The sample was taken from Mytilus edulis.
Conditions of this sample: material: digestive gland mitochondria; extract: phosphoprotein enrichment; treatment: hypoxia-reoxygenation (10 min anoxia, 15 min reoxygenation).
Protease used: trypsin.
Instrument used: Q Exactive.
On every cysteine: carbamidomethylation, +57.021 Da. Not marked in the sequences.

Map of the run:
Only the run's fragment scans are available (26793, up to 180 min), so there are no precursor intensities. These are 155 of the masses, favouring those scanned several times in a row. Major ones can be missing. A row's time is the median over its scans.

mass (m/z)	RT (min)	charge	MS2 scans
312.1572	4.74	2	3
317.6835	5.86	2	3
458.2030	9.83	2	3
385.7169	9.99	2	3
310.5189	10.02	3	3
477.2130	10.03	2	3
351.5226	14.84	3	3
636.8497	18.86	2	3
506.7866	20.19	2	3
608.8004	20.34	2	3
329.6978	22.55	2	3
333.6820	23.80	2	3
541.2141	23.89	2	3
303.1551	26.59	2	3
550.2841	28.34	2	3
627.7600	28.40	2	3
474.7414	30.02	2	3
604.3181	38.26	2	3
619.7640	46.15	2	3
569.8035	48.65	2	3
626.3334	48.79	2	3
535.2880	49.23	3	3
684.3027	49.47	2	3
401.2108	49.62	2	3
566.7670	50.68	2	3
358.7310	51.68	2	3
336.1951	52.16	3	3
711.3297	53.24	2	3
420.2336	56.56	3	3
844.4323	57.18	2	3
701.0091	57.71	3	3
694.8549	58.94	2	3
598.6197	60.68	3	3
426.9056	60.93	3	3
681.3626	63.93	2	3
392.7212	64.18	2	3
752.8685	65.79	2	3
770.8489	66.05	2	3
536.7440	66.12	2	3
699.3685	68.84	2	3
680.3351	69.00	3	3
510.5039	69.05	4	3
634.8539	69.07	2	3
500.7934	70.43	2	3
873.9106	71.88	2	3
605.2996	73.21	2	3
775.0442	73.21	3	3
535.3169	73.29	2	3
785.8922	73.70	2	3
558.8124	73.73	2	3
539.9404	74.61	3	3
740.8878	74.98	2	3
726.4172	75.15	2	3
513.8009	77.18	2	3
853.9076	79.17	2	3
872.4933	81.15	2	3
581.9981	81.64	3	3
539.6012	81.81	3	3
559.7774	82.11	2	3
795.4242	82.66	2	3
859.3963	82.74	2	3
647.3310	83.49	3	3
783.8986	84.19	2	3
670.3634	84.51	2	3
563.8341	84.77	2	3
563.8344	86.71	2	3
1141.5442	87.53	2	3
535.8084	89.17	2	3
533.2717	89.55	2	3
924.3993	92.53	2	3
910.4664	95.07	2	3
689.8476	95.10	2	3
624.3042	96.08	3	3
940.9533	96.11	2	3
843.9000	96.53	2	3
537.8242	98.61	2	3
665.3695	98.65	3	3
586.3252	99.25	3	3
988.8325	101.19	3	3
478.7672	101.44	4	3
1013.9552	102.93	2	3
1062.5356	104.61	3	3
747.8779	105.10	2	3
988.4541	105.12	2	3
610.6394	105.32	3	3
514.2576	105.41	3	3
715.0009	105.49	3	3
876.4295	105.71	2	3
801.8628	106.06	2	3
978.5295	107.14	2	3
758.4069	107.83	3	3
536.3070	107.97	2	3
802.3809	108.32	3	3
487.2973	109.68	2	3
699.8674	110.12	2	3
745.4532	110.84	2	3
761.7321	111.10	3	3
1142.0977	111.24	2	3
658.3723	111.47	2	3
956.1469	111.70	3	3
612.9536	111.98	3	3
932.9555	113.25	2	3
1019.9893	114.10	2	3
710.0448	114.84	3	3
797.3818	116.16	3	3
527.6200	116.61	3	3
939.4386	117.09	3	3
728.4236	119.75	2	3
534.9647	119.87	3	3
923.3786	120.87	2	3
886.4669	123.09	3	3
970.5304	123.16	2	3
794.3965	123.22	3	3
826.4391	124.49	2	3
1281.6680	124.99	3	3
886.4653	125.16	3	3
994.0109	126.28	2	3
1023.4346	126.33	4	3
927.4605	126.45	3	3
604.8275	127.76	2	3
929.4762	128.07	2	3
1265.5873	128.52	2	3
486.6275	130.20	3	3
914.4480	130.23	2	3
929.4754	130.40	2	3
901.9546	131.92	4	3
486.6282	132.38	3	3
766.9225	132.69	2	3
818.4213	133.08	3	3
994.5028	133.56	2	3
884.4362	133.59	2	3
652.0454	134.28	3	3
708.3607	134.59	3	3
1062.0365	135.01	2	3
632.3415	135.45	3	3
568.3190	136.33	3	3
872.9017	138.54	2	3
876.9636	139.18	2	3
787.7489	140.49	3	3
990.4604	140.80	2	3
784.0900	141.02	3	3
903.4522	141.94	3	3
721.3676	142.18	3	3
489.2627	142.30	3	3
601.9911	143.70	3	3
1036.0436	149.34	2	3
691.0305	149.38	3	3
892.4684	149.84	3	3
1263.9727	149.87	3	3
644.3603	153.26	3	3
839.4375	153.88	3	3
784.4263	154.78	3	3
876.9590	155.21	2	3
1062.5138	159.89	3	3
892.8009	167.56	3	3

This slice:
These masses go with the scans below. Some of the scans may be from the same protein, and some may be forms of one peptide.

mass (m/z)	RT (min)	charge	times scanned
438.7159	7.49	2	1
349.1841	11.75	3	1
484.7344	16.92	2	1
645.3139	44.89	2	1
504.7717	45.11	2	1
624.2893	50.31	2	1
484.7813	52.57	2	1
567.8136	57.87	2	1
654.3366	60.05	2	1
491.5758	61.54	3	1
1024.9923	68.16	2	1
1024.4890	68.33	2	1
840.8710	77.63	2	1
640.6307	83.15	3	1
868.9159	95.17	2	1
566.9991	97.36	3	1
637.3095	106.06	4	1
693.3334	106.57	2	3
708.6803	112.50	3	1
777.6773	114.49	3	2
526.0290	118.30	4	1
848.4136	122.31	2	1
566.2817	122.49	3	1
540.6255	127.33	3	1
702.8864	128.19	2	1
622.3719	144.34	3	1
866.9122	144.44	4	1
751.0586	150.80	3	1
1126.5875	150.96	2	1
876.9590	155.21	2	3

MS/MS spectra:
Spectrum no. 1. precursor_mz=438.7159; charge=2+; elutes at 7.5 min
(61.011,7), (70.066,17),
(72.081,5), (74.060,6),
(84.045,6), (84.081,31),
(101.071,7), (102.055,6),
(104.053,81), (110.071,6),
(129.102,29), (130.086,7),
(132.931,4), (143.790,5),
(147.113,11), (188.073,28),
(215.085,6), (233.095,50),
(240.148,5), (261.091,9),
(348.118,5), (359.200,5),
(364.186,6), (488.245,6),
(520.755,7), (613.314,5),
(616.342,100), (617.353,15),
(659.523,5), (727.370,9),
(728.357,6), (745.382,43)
Ranking:
1. MESERPK | 50%
2. something unlisted | 50%
Peak assignments:
y(5) 616.342
immonium M 104.053
a(2) 233.095
y(6) 745.382
immonium K-NH3 84.081
y(1)-H2O 129.102
immonium P 70.066
y(1) 147.113
b(2) 261.091
y(6)-H2O 727.370
y(1)-NH3 130.086
y(6)-H2O(2+) 364.186
immonium E-H2O 84.045
immonium E 102.055
y(6)-NH3 728.357
b(3) 348.118

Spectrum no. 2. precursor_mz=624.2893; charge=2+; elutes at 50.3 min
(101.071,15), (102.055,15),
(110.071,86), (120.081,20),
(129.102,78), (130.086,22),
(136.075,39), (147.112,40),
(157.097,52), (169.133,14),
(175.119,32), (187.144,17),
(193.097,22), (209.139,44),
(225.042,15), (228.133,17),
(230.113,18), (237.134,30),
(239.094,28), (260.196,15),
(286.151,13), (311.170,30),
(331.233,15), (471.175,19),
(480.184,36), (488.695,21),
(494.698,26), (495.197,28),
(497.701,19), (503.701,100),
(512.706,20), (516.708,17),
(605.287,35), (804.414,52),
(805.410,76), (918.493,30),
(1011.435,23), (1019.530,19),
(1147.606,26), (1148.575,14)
Ranking:
1. HVEEFGECLK | 90%
Peak assignments:
immonium H 110.071
y(1)-H2O 129.102
a(2) 209.139
y(1) 147.112
b(2) 237.134
b(8)(2+) iso1 495.197
b(8)(2+) 494.698
y(8) 1011.435
y(1)-NH3 130.086
immonium F 120.081
y(2) 260.196
immonium E 102.055

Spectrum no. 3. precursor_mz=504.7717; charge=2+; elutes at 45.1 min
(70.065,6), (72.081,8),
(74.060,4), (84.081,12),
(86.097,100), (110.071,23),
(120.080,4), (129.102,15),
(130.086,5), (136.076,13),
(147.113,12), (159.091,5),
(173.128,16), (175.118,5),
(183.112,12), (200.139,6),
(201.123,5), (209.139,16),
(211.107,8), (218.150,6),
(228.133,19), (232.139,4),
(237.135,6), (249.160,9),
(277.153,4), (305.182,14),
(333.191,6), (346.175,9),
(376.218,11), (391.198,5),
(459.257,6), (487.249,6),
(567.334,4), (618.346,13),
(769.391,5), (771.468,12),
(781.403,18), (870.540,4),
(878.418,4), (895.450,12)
Ranking:
1. INYIEASAK | 99%
Peak assignments:
immonium L/I 86.097
b(2) 228.133
y(7) 781.403
y(1)-H2O 129.102
y(3) 305.182
y(6) 618.346
immonium Y 136.076
y(1) 147.113
immonium K-NH3 84.081
y(8) 895.450
y(4) 376.218
YI-CO internal 249.160
b(2)-NH3 211.107
y(2) 218.150
b(4)-NH3 487.249
a(2) 200.139
b(3) 391.198
y(1)-NH3 130.086
y(2)-NH3 201.123
YI internal 277.153
y(8)-NH3 878.418

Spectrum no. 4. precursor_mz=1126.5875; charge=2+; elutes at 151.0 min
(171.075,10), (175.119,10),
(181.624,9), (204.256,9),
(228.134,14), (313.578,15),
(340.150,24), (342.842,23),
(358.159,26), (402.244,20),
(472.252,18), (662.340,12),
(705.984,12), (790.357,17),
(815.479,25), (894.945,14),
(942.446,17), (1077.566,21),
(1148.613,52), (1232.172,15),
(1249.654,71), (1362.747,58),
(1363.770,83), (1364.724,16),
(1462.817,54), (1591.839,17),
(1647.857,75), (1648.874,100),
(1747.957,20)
Ranking:
1. ELDFVGEVITAFDLGKDQVR as its M+1 isotope | 99%
Peak assignments:
y(15) iso1 1648.874
y(15) 1647.857
y(11) 1249.654
y(12) 1362.747
y(10) 1148.613
b(3) 358.159
y(7) 815.479
b(3)-H2O 340.150
y(9) 1077.566
y(3) 402.244
b(7) 790.357
QV internal 228.134
y(1) 175.119

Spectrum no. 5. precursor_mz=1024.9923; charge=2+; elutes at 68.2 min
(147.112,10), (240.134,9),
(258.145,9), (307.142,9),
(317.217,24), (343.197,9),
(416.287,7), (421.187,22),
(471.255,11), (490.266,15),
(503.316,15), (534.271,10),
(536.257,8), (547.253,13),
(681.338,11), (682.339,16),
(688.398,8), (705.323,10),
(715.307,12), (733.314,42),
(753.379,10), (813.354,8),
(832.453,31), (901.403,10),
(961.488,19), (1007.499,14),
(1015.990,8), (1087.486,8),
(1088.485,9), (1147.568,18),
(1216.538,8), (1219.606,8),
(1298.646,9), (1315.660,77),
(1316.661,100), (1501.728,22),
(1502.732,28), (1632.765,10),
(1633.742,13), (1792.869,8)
Ranking:
1. KESAMGEPAWEGSGQSVGLK as its M+1 isotope | 99%
Peak assignments:
y(13) iso1 1316.661
y(13) 1315.660
b(7) 733.314
y(9) 832.453
y(15) iso1 1502.732
y(3) 317.217
y(15) 1501.728
y(10) 961.488
y(11) 1147.568
y(5) 503.316
b(5) 547.253
b(7)-H2O 715.307
y(16) 1632.765
a(7) 705.323
b(9) 901.403
y(1) 147.112
y(13)-NH3 1298.646
b(10) iso1 1088.485
b(2)-H2O 240.134
b(2) 258.145
y(7) 688.398
b(10) 1087.486
b(11) 1216.538
y(4) 416.287

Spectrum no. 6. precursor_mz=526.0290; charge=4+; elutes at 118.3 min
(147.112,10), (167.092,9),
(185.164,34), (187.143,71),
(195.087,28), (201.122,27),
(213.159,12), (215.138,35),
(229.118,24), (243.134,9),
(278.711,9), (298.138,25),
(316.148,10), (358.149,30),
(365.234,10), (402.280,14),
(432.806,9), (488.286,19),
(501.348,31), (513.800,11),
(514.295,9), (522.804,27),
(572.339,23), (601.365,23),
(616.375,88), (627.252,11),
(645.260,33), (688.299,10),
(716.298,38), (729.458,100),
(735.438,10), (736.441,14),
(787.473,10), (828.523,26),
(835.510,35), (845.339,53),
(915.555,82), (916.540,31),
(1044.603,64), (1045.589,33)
Ranking:
1. GHYTEGAELVESVIDVVRK | 99%
Peak assignments:
y(6) 729.458
y(5) 616.375
y(8) 915.555
y(9) 1044.603
b(8) 845.339
b(7) 716.298
EL-CO internal 215.138
LV-CO internal 185.164
b(6) 645.260
y(4) 501.348
b(3) 358.149
b(2) 195.087
VE-CO internal 201.122
y(9)(2+) 522.804
y(7) 828.523
VES-H2O internal 298.138
VE internal 229.118
y(10)(2+) 572.339
y(3) 402.280
LV internal 213.159
b(6)-H2O 627.252
y(9)-H2O(2+) 513.800
a(7) 688.299
y(1) 147.112
y(6)(2+) 365.234
VES internal 316.148
a(2) 167.092
EL internal 243.134
y(9)-NH3(2+) 514.295

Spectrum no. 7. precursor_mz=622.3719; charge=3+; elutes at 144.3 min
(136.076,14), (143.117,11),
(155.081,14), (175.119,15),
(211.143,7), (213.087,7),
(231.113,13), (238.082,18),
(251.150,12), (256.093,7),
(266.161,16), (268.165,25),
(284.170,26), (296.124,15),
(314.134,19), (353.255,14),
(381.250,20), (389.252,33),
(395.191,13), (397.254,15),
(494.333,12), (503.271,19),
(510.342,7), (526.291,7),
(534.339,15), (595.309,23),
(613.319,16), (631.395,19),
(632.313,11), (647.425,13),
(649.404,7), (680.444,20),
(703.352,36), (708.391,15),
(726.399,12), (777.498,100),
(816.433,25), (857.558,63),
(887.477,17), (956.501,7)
Ranking:
1. LPDTVSIFTLPGIILHK as its M+1 isotope | 98%
Peak assignments:
y(7) 777.498
y(7)(2+) 389.252
y(2) 284.170
LPG internal 268.165
b(6)-H2O 595.309
y(6) 680.444
LPGI internal 381.250
PGIILH internal 631.395
PDT internal 314.134
b(6) 613.319
y(2)-H2O 266.161
PDT-H2O internal 296.124
y(3) 397.254
b(7)-H2O 708.391
b(7) 726.399
PGIIL internal 494.333
b(5) 526.291
b(2) 211.143
b(9)-H2O 956.501
y(4) 510.342

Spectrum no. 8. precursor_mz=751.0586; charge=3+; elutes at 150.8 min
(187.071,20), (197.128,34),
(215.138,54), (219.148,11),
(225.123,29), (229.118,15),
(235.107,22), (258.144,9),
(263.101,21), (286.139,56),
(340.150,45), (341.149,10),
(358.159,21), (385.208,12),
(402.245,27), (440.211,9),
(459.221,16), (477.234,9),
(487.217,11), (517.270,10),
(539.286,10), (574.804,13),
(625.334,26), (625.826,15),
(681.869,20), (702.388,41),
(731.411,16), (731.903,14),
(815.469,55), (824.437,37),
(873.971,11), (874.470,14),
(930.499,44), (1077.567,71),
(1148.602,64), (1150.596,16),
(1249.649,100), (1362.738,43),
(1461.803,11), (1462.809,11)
Ranking:
1. ELDFVGEVITAFDLGKDQVR | 99%
Peak assignments:
y(11) 1249.649
y(9) 1077.567
y(10) 1148.602
VGE internal 286.139
y(7) 815.469
a(2) 215.138
b(3)-H2O 340.150
y(8) 930.499
y(12) 1362.738
y(6) 702.388
y(15)(2+) 824.437
b(2)-H2O 225.123
y(3) 402.245
y(11)(2+) 625.334
DF-CO internal 235.107
DF internal 263.101
b(3) 358.159
GE internal 187.071
y(12)(2+) 681.869
y(13)(2+) 731.411
LD internal 229.118
y(16)(2+) iso1 874.470
y(10)(2+) 574.804
VGEV internal 385.208
b(4)-H2O 487.217
y(13) iso1 1462.809
y(16)(2+) 873.971
y(13) 1461.803
y(4) 517.270
y(9)(2+) 539.286

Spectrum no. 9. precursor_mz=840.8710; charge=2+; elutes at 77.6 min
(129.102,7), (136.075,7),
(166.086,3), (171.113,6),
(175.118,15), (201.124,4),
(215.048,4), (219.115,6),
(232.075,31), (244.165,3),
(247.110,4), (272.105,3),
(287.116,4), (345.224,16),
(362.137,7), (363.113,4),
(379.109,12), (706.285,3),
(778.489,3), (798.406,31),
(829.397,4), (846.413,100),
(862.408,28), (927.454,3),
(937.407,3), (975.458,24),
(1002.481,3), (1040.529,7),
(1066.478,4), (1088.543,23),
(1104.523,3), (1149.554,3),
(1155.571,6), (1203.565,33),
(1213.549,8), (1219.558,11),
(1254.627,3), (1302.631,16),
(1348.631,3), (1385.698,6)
Ranking:
1. ACM(+15.99)VDLEPGTMDAVR | 99%
Peak assignments:
y(8) 846.413
y(11) 1203.565
b(2) 232.075
y(9) 975.458
y(10) 1088.543
y(12) 1302.631
y(3) 345.224
y(1) 175.118
b(3) 379.109
M(+15.99)VD internal 362.137
AV internal 171.113
M(+15.99)V-CO internal 219.115
M(+15.99)V internal 247.110
b(6) 706.285

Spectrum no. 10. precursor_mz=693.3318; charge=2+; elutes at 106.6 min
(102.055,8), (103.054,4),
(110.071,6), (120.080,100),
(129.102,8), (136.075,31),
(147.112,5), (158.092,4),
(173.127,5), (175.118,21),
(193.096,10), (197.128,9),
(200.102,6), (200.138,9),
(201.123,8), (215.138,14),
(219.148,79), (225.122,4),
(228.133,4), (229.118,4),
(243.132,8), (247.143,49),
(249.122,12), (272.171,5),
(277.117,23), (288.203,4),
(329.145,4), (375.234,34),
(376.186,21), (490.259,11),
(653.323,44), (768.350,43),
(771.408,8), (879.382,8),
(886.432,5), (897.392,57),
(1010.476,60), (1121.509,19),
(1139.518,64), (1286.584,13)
Ranking:
1. VFELEDYDSLR | 99%
Peak assignments:
immonium F 120.080
a(2) 219.148
y(9) 1139.518
y(8) 1010.476
y(7) 897.392
b(2) 247.143
y(5) 653.323
y(6) 768.350
y(3) 375.234
immonium Y 136.075
FE internal 277.117
y(1) 175.118
b(3) 376.186
y(9)-H2O 1121.509
EL-CO internal 215.138
y(10) 1286.584
FE-CO internal 249.122
y(4) 490.259
y(7)-H2O 879.382
immonium E 102.055
EL internal 243.132
SL internal 201.123
SL-CO internal 173.127
y(2) 288.203
y(1)-NH3 158.092
EL-H2O internal 225.122

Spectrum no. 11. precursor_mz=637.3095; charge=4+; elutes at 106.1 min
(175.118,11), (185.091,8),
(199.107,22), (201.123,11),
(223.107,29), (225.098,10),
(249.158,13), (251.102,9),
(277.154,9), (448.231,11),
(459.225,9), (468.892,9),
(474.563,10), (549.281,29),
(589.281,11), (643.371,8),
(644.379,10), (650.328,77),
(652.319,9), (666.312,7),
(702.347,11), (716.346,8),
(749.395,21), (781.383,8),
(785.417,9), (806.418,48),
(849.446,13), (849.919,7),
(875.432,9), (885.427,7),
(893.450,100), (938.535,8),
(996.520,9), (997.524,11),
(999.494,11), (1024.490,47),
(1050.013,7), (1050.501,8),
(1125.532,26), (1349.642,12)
Ranking:
1. TPSYGDLNHLVSHTMSGVTTCLR | 99%
Peak assignments:
y(8) 893.450
y(5) 650.328
y(7) 806.418
y(9) 1024.490
y(4) 549.281
SY-CO internal 223.107
y(10) 1125.532
b(2) 199.107
y(6) 749.395
y(3) 448.231
y(1) 175.118
VT internal 201.123
SH internal 225.098
b(13)(3+) 474.563
SY internal 251.102
y(8)-H2O 875.432
PS internal 185.091
y(12)-H2O(2+) 666.312
y(15)(2+) 849.919

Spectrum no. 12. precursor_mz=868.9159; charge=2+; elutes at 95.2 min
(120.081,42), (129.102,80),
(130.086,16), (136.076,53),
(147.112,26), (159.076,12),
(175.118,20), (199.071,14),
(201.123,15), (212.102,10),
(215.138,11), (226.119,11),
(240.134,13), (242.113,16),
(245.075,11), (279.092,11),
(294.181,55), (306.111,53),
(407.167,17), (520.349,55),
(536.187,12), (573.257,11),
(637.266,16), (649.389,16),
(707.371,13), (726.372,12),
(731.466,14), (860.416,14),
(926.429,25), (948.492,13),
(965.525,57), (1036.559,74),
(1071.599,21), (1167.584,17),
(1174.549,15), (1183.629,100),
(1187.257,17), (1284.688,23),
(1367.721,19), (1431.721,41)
Ranking:
1. TGM(+15.99)M(+15.99)TFATNTELLFK | 99%
Peak assignments:
y(10) 1183.629
y(1)-H2O 129.102
y(9) 1036.559
y(8) 965.525
y(2) 294.181
y(4) 520.349
b(3) 306.111
immonium F 120.081
y(12) 1431.721
y(1) 147.112
y(11) 1284.688
y(12)-CH4SO 1367.721
b(6)-CH4SO 637.266
b(3)-CH4SO 242.113
y(5) 649.389
y(1)-NH3 130.086
y(8)-NH3 948.492
b(2) 159.076
b(5)-H2O 536.187

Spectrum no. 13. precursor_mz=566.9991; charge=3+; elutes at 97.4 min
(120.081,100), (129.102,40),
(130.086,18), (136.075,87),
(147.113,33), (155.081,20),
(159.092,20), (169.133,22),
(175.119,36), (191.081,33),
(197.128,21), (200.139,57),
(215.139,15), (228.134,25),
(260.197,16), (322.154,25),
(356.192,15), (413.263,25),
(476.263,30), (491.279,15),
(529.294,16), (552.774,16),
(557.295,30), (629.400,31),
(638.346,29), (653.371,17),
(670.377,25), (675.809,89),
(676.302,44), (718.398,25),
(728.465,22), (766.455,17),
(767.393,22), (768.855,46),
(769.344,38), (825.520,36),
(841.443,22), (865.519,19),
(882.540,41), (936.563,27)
Ranking:
1. IGKEEIFGPVQQIIK | 99%
Peak assignments:
immonium F 120.081
y(8) 882.540
y(1)-H2O 129.102
y(7) 825.520
y(1) 147.113
y(5) 629.400
b(5) 557.295
b(6) 670.377
y(7)(2+) 413.263
y(6) 728.465
y(8)-NH3 865.519
y(1)-NH3 130.086
y(2) 260.197
VQQ internal 356.192

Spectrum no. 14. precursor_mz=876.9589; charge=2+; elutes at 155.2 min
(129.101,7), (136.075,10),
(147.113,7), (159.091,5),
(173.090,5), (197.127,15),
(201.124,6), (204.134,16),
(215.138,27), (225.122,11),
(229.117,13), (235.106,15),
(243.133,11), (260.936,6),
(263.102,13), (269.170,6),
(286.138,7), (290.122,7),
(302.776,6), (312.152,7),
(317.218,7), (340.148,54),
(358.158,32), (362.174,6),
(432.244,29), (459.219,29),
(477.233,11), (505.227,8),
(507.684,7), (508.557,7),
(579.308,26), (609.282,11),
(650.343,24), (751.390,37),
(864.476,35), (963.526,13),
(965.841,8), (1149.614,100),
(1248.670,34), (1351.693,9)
Against scan 8, the neutral mass is about 498.25 Da lighter. The peaks in common include that scan's b(3). Shifted by that mass: that scan's y(6) to 204.134 (y(2) here), y(7) to 317.218 (y(3) here), y(8) to 432.244 (y(4) here), y(9) to 579.308 (y(5) here), y(10) to 650.343 (y(6) here).
Ranking:
1. ELDFVGEVITAFDLGK | 99%
Peak assignments:
y(11) 1149.614
b(3)-H2O 340.148
y(7) 751.390
y(8) 864.476
y(12) 1248.670
b(3) 358.158
y(4) 432.244
a(2) 215.138
y(5) 579.308
y(6) 650.343
y(2) 204.134
DF-CO internal 235.106
LD internal 229.117
DF internal 263.102
b(2)-H2O 225.122
a(4) 477.233
b(2) 243.133
b(4) 505.227
VGE internal 286.138
y(3) 317.218
y(1)-H2O 129.101
y(1) 147.113
LD-CO internal 201.124
TA internal 173.090

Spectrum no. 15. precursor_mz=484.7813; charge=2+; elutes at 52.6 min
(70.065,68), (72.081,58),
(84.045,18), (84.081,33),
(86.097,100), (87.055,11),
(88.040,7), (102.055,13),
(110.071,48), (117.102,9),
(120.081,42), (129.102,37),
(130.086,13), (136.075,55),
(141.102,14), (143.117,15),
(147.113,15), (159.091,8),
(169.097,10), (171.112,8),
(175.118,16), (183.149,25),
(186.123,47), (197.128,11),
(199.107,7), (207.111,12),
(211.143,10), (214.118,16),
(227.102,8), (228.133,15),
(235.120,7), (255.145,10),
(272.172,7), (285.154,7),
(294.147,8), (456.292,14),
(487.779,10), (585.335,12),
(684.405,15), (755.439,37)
Ranking:
1. NVAVELAPR | 99%
Peak assignments:
immonium L/I 86.097
immonium P 70.065
immonium V 72.081
a(2) 186.123
y(7) 755.439
immonium E-H2O 84.045
y(1) 175.118
b(2) 214.118
VA-CO internal 143.117
y(6) 684.405
AP-CO internal 141.102
y(4) 456.292
immonium E 102.055
y(5) 585.335
a(1) 87.055
AP internal 169.097
y(2)-NH3 255.145
VA internal 171.112
b(3) 285.154
y(2) 272.172

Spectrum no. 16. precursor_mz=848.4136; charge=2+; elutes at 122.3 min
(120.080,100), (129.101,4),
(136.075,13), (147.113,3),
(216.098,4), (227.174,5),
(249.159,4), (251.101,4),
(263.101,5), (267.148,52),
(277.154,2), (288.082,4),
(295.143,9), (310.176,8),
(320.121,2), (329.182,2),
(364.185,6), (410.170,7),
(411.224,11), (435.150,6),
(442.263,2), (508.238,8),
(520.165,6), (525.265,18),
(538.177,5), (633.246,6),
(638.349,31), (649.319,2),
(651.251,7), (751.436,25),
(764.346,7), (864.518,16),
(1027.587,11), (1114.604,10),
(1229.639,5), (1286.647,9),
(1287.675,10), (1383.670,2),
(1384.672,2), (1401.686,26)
Ranking:
1. FFDGDSYIILNTYK | 99%
Peak assignments:
immonium F 120.080
a(2) 267.148
y(5) 638.349
y(12) 1401.686
y(6) 751.436
y(4) 525.265
y(7) 864.518
immonium Y 136.075
y(8) 1027.587
y(3) 411.224
y(9) 1114.604
b(2) 295.143
y(11) 1286.647
y(2) 310.176
y(4)-NH3 508.238
b(3) 410.170
SYI internal 364.185
FDGD internal 435.150
FD internal 263.101
y(10) 1229.639
II internal 227.174
YI-CO internal 249.159
DGD internal 288.082
SY internal 251.101
y(1)-H2O 129.101
NT internal 216.098
y(1) 147.113
YI internal 277.154
FDG internal 320.121
ILNT internal 442.263
LNT internal 329.182
y(12)-NH3 1384.672
y(12)-H2O 1383.670

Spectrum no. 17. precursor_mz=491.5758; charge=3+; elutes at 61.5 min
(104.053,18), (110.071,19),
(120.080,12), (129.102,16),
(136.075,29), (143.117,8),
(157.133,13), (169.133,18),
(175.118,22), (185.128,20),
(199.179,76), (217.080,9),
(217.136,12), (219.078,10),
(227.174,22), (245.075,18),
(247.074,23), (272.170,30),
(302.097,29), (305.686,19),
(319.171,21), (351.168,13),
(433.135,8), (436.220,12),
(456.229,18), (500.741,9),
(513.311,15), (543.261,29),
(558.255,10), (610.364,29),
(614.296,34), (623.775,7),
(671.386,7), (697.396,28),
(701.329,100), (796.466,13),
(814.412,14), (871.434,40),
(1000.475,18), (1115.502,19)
Ranking:
1. LLMDEGLSASHGSR | 99%
Peak assignments:
y(7) 701.329
a(2) 199.179
y(9) 871.434
y(6) 614.296
y(5) 543.261
DEG internal 302.097
MD internal 247.074
b(2) 227.174
y(1) 175.118
y(3) 319.171
y(11) 1115.502
immonium H 110.071
DE internal 245.075
immonium M 104.053
y(10) 1000.475
y(4) 456.229
y(8) 814.412
y(7)(2+) 351.168
y(9)(2+) 436.220
MD-CO internal 219.078
y(11)(2+) 558.255
DE-CO internal 217.080
y(10)(2+) 500.741
MDEG internal 433.135
y(12)(2+) 623.775

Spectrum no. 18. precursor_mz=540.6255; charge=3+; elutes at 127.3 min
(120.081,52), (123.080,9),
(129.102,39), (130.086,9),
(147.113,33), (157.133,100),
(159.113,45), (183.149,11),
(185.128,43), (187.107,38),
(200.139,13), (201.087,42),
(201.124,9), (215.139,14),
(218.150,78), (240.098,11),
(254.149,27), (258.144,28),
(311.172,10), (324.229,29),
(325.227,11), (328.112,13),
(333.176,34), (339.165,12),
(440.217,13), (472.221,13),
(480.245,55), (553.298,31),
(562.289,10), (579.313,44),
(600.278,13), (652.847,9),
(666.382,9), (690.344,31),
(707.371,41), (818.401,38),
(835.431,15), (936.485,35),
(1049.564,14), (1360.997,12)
Ranking:
1. ALSVAELTQQVFDAK | 99%
Peak assignments:
a(2) 157.133
y(2) 218.150
y(4) 480.245
immonium F 120.081
SV-CO internal 159.113
y(5) 579.313
b(2) 185.128
AE internal 201.087
y(6) 707.371
y(1)-H2O 129.102
y(7)-NH3 818.401
SV internal 187.107
y(8) 936.485
y(3) 333.176
y(1) 147.113
y(6)-NH3 690.344
b(6)-H2O 553.298
SVA internal 258.144
b(3)-H2O 254.149
y(7) 835.431
y(9) 1049.564
LT internal 215.139
y(2)-H2O 200.139
y(5)-NH3 562.289
b(7)-H2O 666.382
y(1)-NH3 130.086
y(2)-NH3 201.124

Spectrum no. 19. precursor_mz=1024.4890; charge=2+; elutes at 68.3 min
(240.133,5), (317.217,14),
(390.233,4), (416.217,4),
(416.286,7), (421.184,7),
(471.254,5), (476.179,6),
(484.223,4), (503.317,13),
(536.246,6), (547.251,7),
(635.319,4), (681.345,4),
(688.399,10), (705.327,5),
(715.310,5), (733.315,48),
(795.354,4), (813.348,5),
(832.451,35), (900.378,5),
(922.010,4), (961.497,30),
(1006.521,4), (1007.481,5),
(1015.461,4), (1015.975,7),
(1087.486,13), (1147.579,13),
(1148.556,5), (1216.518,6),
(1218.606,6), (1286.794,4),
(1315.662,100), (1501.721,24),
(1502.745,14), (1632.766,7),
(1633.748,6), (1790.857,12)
Ranking:
1. KESAMGEPAWEGSGQSVGLK | 99%
Peak assignments:
y(13) 1315.662
b(7) 733.315
y(9) 832.451
y(10) 961.497
y(15) 1501.721
y(3) 317.217
y(11) 1147.579
y(5) 503.317
b(10) 1087.486
y(18) 1790.857
y(7) 688.399
y(4) 416.286
precursor-NH3(2+) 1015.975
b(5) 547.251
y(16) 1632.766
y(12) 1218.606
b(11) 1216.518
b(7)-H2O 715.310
b(2)-H2O 240.133
b(8)-NH3 813.348
a(7) 705.327
b(4) 416.217

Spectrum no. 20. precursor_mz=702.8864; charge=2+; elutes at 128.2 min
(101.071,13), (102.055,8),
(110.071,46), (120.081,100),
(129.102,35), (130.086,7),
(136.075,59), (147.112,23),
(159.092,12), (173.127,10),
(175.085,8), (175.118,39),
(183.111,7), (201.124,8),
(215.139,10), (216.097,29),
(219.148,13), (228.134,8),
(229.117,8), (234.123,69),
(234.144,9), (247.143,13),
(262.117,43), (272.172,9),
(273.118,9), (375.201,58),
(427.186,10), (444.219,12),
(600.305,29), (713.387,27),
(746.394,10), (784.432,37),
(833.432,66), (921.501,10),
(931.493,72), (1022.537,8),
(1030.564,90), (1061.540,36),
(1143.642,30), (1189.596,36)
Ranking:
1. NFIVFAIGVGPDR | 99%
Peak assignments:
immonium F 120.081
y(10) 1030.564
y(9) 931.493
a(2) 234.123
b(3) 375.201
b(2) 262.117
y(1) 175.118
y(8) 784.432
y(11) 1143.642
y(6) 600.305
y(7) 713.387
VF-CO internal 219.148
VF internal 247.143
y(4) 444.219
y(4)-NH3 427.186
y(2)-NH3 273.118

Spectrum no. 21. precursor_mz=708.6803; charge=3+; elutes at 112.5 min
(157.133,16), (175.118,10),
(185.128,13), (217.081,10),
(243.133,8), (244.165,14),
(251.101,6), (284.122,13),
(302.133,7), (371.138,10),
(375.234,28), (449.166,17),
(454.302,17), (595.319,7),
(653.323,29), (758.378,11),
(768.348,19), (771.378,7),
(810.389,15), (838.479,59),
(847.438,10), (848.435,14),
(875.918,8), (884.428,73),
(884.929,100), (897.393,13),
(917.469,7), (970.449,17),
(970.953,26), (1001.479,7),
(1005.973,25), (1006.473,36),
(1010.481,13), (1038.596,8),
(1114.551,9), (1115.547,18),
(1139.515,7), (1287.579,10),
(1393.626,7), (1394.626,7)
Compared with scan 10, the neutral mass is about 738.37 Da heavier. Shared peaks include that scan's y(1), y(3), y(5), y(6), y(7), y(8) and y(9). Moved by the same mass: that scan's b(3) to 1114.551 (b(10) here).
Ranking:
1. IAGDPERVFELEDYDSLR | 99%
Peak assignments:
y(14)(2+) iso1 884.929
y(14)(2+) 884.428
y(17)(2+) iso1 1006.473
y(5) 653.323
y(3) 375.234
y(16)(2+) iso1 970.953
y(17)(2+) 1005.973
y(6) 768.348
y(16)(2+) 970.449
a(2) 157.133
y(7) 897.393
y(8) 1010.481
b(2) 185.128
PERVFE internal 758.378
y(1) 175.118
b(10) 1114.551
y(14)-NH3(2+) 875.918
y(9) 1139.515
y(12)(2+) 771.378

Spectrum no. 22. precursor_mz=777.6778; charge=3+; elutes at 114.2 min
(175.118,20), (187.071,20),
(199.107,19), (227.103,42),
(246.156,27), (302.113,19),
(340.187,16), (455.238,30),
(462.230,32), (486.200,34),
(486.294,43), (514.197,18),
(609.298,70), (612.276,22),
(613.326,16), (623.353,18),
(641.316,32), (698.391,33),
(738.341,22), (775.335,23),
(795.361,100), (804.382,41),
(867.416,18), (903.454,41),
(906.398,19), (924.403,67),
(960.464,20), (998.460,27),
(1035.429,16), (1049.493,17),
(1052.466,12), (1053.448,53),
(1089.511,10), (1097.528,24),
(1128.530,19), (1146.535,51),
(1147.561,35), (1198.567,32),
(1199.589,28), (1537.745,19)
Ranking: no peptide assigned

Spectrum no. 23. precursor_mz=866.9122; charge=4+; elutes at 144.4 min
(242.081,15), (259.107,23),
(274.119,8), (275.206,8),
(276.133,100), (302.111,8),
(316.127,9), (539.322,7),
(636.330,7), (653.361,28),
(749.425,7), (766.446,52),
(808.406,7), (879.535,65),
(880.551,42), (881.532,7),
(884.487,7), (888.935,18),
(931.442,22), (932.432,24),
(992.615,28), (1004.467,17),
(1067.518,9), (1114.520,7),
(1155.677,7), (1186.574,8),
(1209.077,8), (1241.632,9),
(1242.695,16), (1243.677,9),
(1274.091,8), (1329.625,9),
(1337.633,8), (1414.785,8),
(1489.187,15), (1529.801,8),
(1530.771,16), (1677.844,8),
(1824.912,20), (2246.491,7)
Ranking:
1. FQITDWEEEDYGKFFDGDSYIILNTYKK | 90%
Peak assignments:
b(2) 276.133
y(7) 879.535
y(6) 766.446
y(8) 992.615
y(5) 653.361
b(2)-NH3 259.107
y(10) 1242.695
WE internal 316.127
y(2) 275.206
y(13) 1529.801
y(12) 1414.785
DW-CO internal 274.119
DW internal 302.111
y(22)(2+) 1337.633
y(9) 1155.677
y(6)-NH3 749.425
y(4) 539.322
y(5)-NH3 636.330

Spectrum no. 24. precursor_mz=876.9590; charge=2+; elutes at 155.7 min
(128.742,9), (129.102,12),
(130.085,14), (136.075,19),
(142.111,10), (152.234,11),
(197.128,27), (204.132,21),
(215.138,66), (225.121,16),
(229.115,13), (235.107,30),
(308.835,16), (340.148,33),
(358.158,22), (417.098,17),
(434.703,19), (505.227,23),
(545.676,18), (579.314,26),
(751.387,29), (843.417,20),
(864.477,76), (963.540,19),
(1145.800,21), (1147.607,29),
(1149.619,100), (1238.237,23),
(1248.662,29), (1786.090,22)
The same precursor as scan 14. The peaks in common include that scan's b(3), b(4), y(2), y(5), y(7), y(8), y(11) and y(12).
Ranking:
1. ELDFVGEVITAFDLGK | 99%
Peak assignments:
y(11) 1149.619
y(8) 864.477
a(2) 215.138
b(3)-H2O 340.148
y(7) 751.387
y(12) 1248.662
y(5) 579.314
b(4) 505.227
b(3) 358.158
y(2) 204.132
y(9) 963.540
b(2)-H2O 225.121
y(1)-NH3 130.085
LD internal 229.115
y(1)-H2O 129.102

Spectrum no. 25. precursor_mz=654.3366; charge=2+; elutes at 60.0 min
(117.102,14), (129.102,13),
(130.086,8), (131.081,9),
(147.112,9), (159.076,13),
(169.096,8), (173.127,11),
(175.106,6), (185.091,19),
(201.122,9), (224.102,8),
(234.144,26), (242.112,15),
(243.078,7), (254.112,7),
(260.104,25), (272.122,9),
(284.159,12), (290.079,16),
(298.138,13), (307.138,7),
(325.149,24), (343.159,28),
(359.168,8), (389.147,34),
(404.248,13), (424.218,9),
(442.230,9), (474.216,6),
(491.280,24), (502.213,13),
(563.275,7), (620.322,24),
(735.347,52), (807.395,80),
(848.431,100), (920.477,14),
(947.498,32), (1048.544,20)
Ranking:
1. ASTTVLDESGISK | 99%
Peak assignments:
y(8) 848.431
y(7) 735.347
y(9) 947.498
b(4)-H2O 343.159
y(2) 234.144
y(6) 620.322
y(5) 491.280
y(10) 1048.544
b(3)-H2O 242.112
y(4) 404.248
b(2) 159.076
y(1)-H2O 129.102
TV-CO internal 173.127
TV internal 201.122
y(1) 147.112
a(2) 131.081
b(5)-H2O 442.230
y(1)-NH3 130.086

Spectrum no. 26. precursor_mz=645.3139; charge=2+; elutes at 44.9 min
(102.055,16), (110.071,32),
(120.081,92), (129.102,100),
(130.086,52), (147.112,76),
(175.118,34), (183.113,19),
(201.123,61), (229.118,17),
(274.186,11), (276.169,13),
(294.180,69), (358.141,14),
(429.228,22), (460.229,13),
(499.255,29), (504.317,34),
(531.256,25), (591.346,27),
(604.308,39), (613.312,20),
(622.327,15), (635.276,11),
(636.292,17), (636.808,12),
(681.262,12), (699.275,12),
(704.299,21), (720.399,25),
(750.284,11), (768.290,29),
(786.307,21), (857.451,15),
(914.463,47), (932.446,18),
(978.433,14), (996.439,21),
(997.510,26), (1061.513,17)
Ranking:
1. EVM(+15.99)GHESPLFK | 99%
Peak assignments:
y(1)-H2O 129.102
immonium F 120.081
y(1) 147.112
y(2) 294.180
a(2) 201.123
y(1)-NH3 130.086
y(8) 914.463
y(4) 504.317
immonium H 110.071
b(7)-H2O 768.290
y(9)-CH4SO(2+) 499.255
y(5) 591.346
y(9)-CH4SO 997.510
y(9)(2+) 531.256
y(7)(2+) 429.228
b(9) 996.439
b(7) 786.307
precursor-CH4SO(2+) 613.312
b(9)-CH4SO 932.446
b(2) 229.118
y(9) 1061.513
a(1) 102.055
y(7) 857.451
b(3)-H2O 358.141
b(9)-H2O 978.433
y(2)-H2O 276.169
b(6)-H2O 681.262
b(6) 699.275
b(6)-CH4SO 635.276

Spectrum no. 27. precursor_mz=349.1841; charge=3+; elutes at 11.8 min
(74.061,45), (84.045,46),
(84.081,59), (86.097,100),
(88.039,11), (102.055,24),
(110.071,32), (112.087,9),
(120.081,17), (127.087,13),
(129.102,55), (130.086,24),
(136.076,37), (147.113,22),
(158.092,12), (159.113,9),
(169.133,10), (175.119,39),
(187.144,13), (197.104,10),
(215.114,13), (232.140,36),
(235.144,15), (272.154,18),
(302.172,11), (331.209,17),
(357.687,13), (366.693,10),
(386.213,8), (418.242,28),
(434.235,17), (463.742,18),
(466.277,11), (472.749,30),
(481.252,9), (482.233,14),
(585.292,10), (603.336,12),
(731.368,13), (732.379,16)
Ranking:
1. TGRPSESVGR | 99%
Peak assignments:
immonium E-H2O 84.045
a(1) 74.061
y(1) 175.119
y(2) 232.140
y(9)(2+) 472.749
y(4) 418.242
immonium E 102.055
y(9)-H2O(2+) 463.742
y(3) 331.209
b(5)-NH3 482.233
y(7) 731.368
y(2)-NH3 215.114
b(3)(2+) 158.092
immonium R-NH3 112.087
b(5)-H2O 481.252

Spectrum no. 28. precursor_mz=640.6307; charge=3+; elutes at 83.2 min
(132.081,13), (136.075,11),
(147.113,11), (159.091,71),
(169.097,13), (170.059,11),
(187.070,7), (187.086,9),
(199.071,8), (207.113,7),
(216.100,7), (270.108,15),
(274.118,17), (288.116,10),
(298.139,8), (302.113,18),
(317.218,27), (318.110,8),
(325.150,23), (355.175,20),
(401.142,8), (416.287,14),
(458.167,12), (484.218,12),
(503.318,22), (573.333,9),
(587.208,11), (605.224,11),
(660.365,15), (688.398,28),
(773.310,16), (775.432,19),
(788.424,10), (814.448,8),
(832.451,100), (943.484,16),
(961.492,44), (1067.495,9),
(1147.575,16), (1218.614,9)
Relative to scan 19, this peptide measures about 128.09 Da lighter. The peaks in common include scan 19's y(3), y(4), y(5), y(7), y(9), y(10), y(11) and y(12). Moved by the same mass: that scan's b(4) to 288.116 (b(3) here), b(7) to 605.224 (b(6) here).
Ranking:
1. ESAMGEPAWEGSGQSVGLK | 99%
Peak assignments:
y(9) 832.451
immonium W 159.091
y(10) 961.492
y(7) 688.398
y(3) 317.218
y(5) 503.318
PAW internal 355.175
y(8) 775.432
b(8) 773.310
y(10)-H2O 943.484
y(11) 1147.575
b(3)-H2O 270.108
y(4) 416.287
PA internal 169.097
EPAW internal 484.218
b(5)-H2O 458.167
b(6)-H2O 587.208
y(1) 147.113
b(6) 605.224
b(3) 288.116
y(12) 1218.614
MGE internal 318.110
b(2)-H2O 199.071
EPA internal 298.139
y(9)-H2O 814.448
GE internal 187.070

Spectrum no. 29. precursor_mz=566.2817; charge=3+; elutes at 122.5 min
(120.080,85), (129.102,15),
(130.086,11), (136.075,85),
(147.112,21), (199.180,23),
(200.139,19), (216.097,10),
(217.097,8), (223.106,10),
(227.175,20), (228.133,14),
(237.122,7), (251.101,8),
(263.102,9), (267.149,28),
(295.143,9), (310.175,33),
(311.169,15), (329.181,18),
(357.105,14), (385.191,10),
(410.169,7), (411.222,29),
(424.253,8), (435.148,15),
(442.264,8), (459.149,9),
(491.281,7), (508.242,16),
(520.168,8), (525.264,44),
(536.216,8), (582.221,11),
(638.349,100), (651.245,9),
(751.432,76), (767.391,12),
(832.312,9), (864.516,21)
Ranking:
1. FFDGDSYIILNTYK as its M+1 isotope | 99%
Peak assignments:
y(5) 638.349
immonium F 120.080
immonium Y 136.075
y(6) 751.432
y(4) 525.264
y(2) 310.175
y(3) 411.222
a(2) 267.149
II-CO internal 199.180
y(1) 147.112
y(7) 864.516
II internal 227.175
LN-CO internal 200.139
LNT internal 329.181
y(4)-NH3 508.242
LNT-H2O internal 311.169
FDGD internal 435.148
y(1)-H2O 129.102
LN internal 228.133
y(1)-NH3 130.086
b(5) 582.221
NT internal 216.097
SY-CO internal 223.106
b(7) 832.312
b(2) 295.143
FD internal 263.102
ILNT internal 442.264
SY internal 251.101
b(3) 410.169

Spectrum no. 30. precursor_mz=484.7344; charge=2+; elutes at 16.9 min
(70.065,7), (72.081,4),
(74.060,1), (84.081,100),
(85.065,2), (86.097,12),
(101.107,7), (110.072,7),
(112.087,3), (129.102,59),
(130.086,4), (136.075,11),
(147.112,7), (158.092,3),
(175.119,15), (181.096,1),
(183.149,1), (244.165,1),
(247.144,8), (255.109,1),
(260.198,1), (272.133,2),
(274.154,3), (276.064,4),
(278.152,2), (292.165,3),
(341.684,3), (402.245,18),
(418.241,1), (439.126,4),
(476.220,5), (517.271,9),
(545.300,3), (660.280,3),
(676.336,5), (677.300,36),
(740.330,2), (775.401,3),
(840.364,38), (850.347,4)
Ranking:
1. KYCDLNR | 99%
Peak assignments:
immonium K-NH3 84.081
y(6) 840.364
y(5) 677.300
y(3) 402.245
y(1) 175.119
immonium L/I 86.097
immonium Y 136.075
y(4) 517.271
a(1) 101.107
precursor-NH3(2+) 476.220
YCD internal 439.126
CD internal 276.064
b(2)-H2O 274.154
y(1)-NH3 158.092
y(5)-NH3 660.280
immonium R-NH3 112.087
b(2) 292.165
y(2)-NH3 272.133

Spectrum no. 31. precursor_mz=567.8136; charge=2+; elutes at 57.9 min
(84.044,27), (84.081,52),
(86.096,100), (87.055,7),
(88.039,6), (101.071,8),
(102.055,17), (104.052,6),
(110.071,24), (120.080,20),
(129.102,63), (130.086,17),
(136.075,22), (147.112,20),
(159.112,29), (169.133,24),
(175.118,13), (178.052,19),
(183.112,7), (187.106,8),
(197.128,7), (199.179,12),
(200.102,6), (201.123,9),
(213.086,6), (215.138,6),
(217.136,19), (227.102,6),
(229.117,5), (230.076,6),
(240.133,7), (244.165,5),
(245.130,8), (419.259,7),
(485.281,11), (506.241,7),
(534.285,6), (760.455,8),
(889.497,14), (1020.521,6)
Ranking:
1. IMELIDSGKK as its M+1 isotope | 99%
Peak assignments:
immonium L/I 86.096
y(1)-H2O 129.102
immonium K-NH3 84.081
immonium E-H2O 84.044
y(1) 147.112
a(2) 217.136
y(1)-NH3 130.086
immonium E 102.055
y(8) 889.497
b(2) 245.130
y(7) 760.455
y(4) 419.259
y(5) 534.285
immonium D 88.039
immonium M 104.052

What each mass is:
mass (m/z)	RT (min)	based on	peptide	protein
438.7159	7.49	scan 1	MESERPK (uncertain)	Actin-modulator (A0A8S3QXW2), if the peptide is right
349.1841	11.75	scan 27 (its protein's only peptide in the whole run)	TGRPSESVGR	Apolipoprotein D (A0A8S3SRF1) (rests on one peptide)
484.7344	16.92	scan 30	KYCDLNR	RpL13A
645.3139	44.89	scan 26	EVM(+15.99)GHESPLFK	Actin-modulator (A0A8S3QXW2)
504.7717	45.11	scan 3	INYIEASAK	RRAS2 (A0A8S3QG56)
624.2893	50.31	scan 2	HVEEFGECLK	Phospholipid-transporting ATPase (A0A8S3TTR2)
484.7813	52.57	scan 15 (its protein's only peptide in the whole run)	NVAVELAPR	Uncharacterized protein (A0A8S3Q4J3) (rests on one peptide)
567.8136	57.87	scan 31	IMELIDSGKK as its M+1 isotope	Omega-crystallin (A0A8S3UK90)
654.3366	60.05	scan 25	ASTTVLDESGISK	Actin-modulator (A0A8S3QXW2)
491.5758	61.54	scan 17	LLMDEGLSASHGSR	COL6A (A0A8S3UND7)
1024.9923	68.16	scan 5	KESAMGEPAWEGSGQSVGLK as its M+1 isotope	Actin-modulator (A0A8S3QXW2)
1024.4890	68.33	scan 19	KESAMGEPAWEGSGQSVGLK	Actin-modulator (A0A8S3QXW2)
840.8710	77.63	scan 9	ACM(+15.99)VDLEPGTMDAVR	Tubulin beta chain (A0A8S3SMX0)
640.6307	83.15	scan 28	ESAMGEPAWEGSGQSVGLK	Actin-modulator (A0A8S3QXW2)
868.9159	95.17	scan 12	TGM(+15.99)M(+15.99)TFATNTELLFK	COL6A (A0A8S3UND7)
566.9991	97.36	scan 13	IGKEEIFGPVQQIIK	Omega-crystallin (A0A8S3UK90)
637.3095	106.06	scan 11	TPSYGDLNHLVSHTMSGVTTCLR	Tubulin beta chain (A0A8S3SMX0)
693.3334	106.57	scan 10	VFELEDYDSLR	COL6A (A0A8S3UND7)
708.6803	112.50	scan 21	IAGDPERVFELEDYDSLR	COL6A (A0A8S3UND7)
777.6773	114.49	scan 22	unassigned	-
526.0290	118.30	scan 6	GHYTEGAELVESVIDVVRK	Tubulin beta chain (A0A8S3SMX0)
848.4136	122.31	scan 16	FFDGDSYIILNTYK	Actin-modulator (A0A8S3QXW2)
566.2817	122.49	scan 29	FFDGDSYIILNTYK as its M+1 isotope	Actin-modulator (A0A8S3QXW2)
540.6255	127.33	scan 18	ALSVAELTQQVFDAK	Tubulin beta chain (A0A8S3SMX0)
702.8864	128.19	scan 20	NFIVFAIGVGPDR	COL6A (A0A8S3UND7)
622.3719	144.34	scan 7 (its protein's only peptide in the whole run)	LPDTVSIFTLPGIILHK as its M+1 isotope	cyclin-dependent kinase (A0A8S3QS04) (rests on one peptide)
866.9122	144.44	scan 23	FQITDWEEEDYGKFFDGDSYIILNTYKK	Actin-modulator (A0A8S3QXW2)
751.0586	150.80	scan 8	ELDFVGEVITAFDLGKDQVR	COL6A (A0A8S3UND7)
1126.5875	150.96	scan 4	ELDFVGEVITAFDLGKDQVR as its M+1 isotope	COL6A (A0A8S3UND7)
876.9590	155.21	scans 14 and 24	ELDFVGEVITAFDLGK	COL6A (A0A8S3UND7)

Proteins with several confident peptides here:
- Scans 4, 8, 10, 12, 14, 17, 20, 21 and 24: 7 peptides of COL6A (MEDL_55985, A0A8S3UND7). These scans cover residues 174-208, 246-259, 291-303 and 311-328 of its 360 residues.
- Scans 5, 16, 19, 23, 25, 26, 28 and 29: 6 peptides of Actin-modulator (MEDL_13851, A0A8S3QXW2). These scans cover residues 30-49, 56-83, 130-140 and 271-283 of its 404 residues. Scan 1 may belong here too.
- Scans 6, 9, 11 and 18: 4 peptides of Tubulin beta chain (MEDL_33024, A0A8S3SMX0). These scans cover residues 63-77, 104-122, 219-241 and 283-297 of its 451 residues.
- Scans 13 and 31: 2 peptides of Omega-crystallin (MEDL_55966, A0A8S3UK90). These scans cover residues 356-365 and 398-412 of its 502 residues.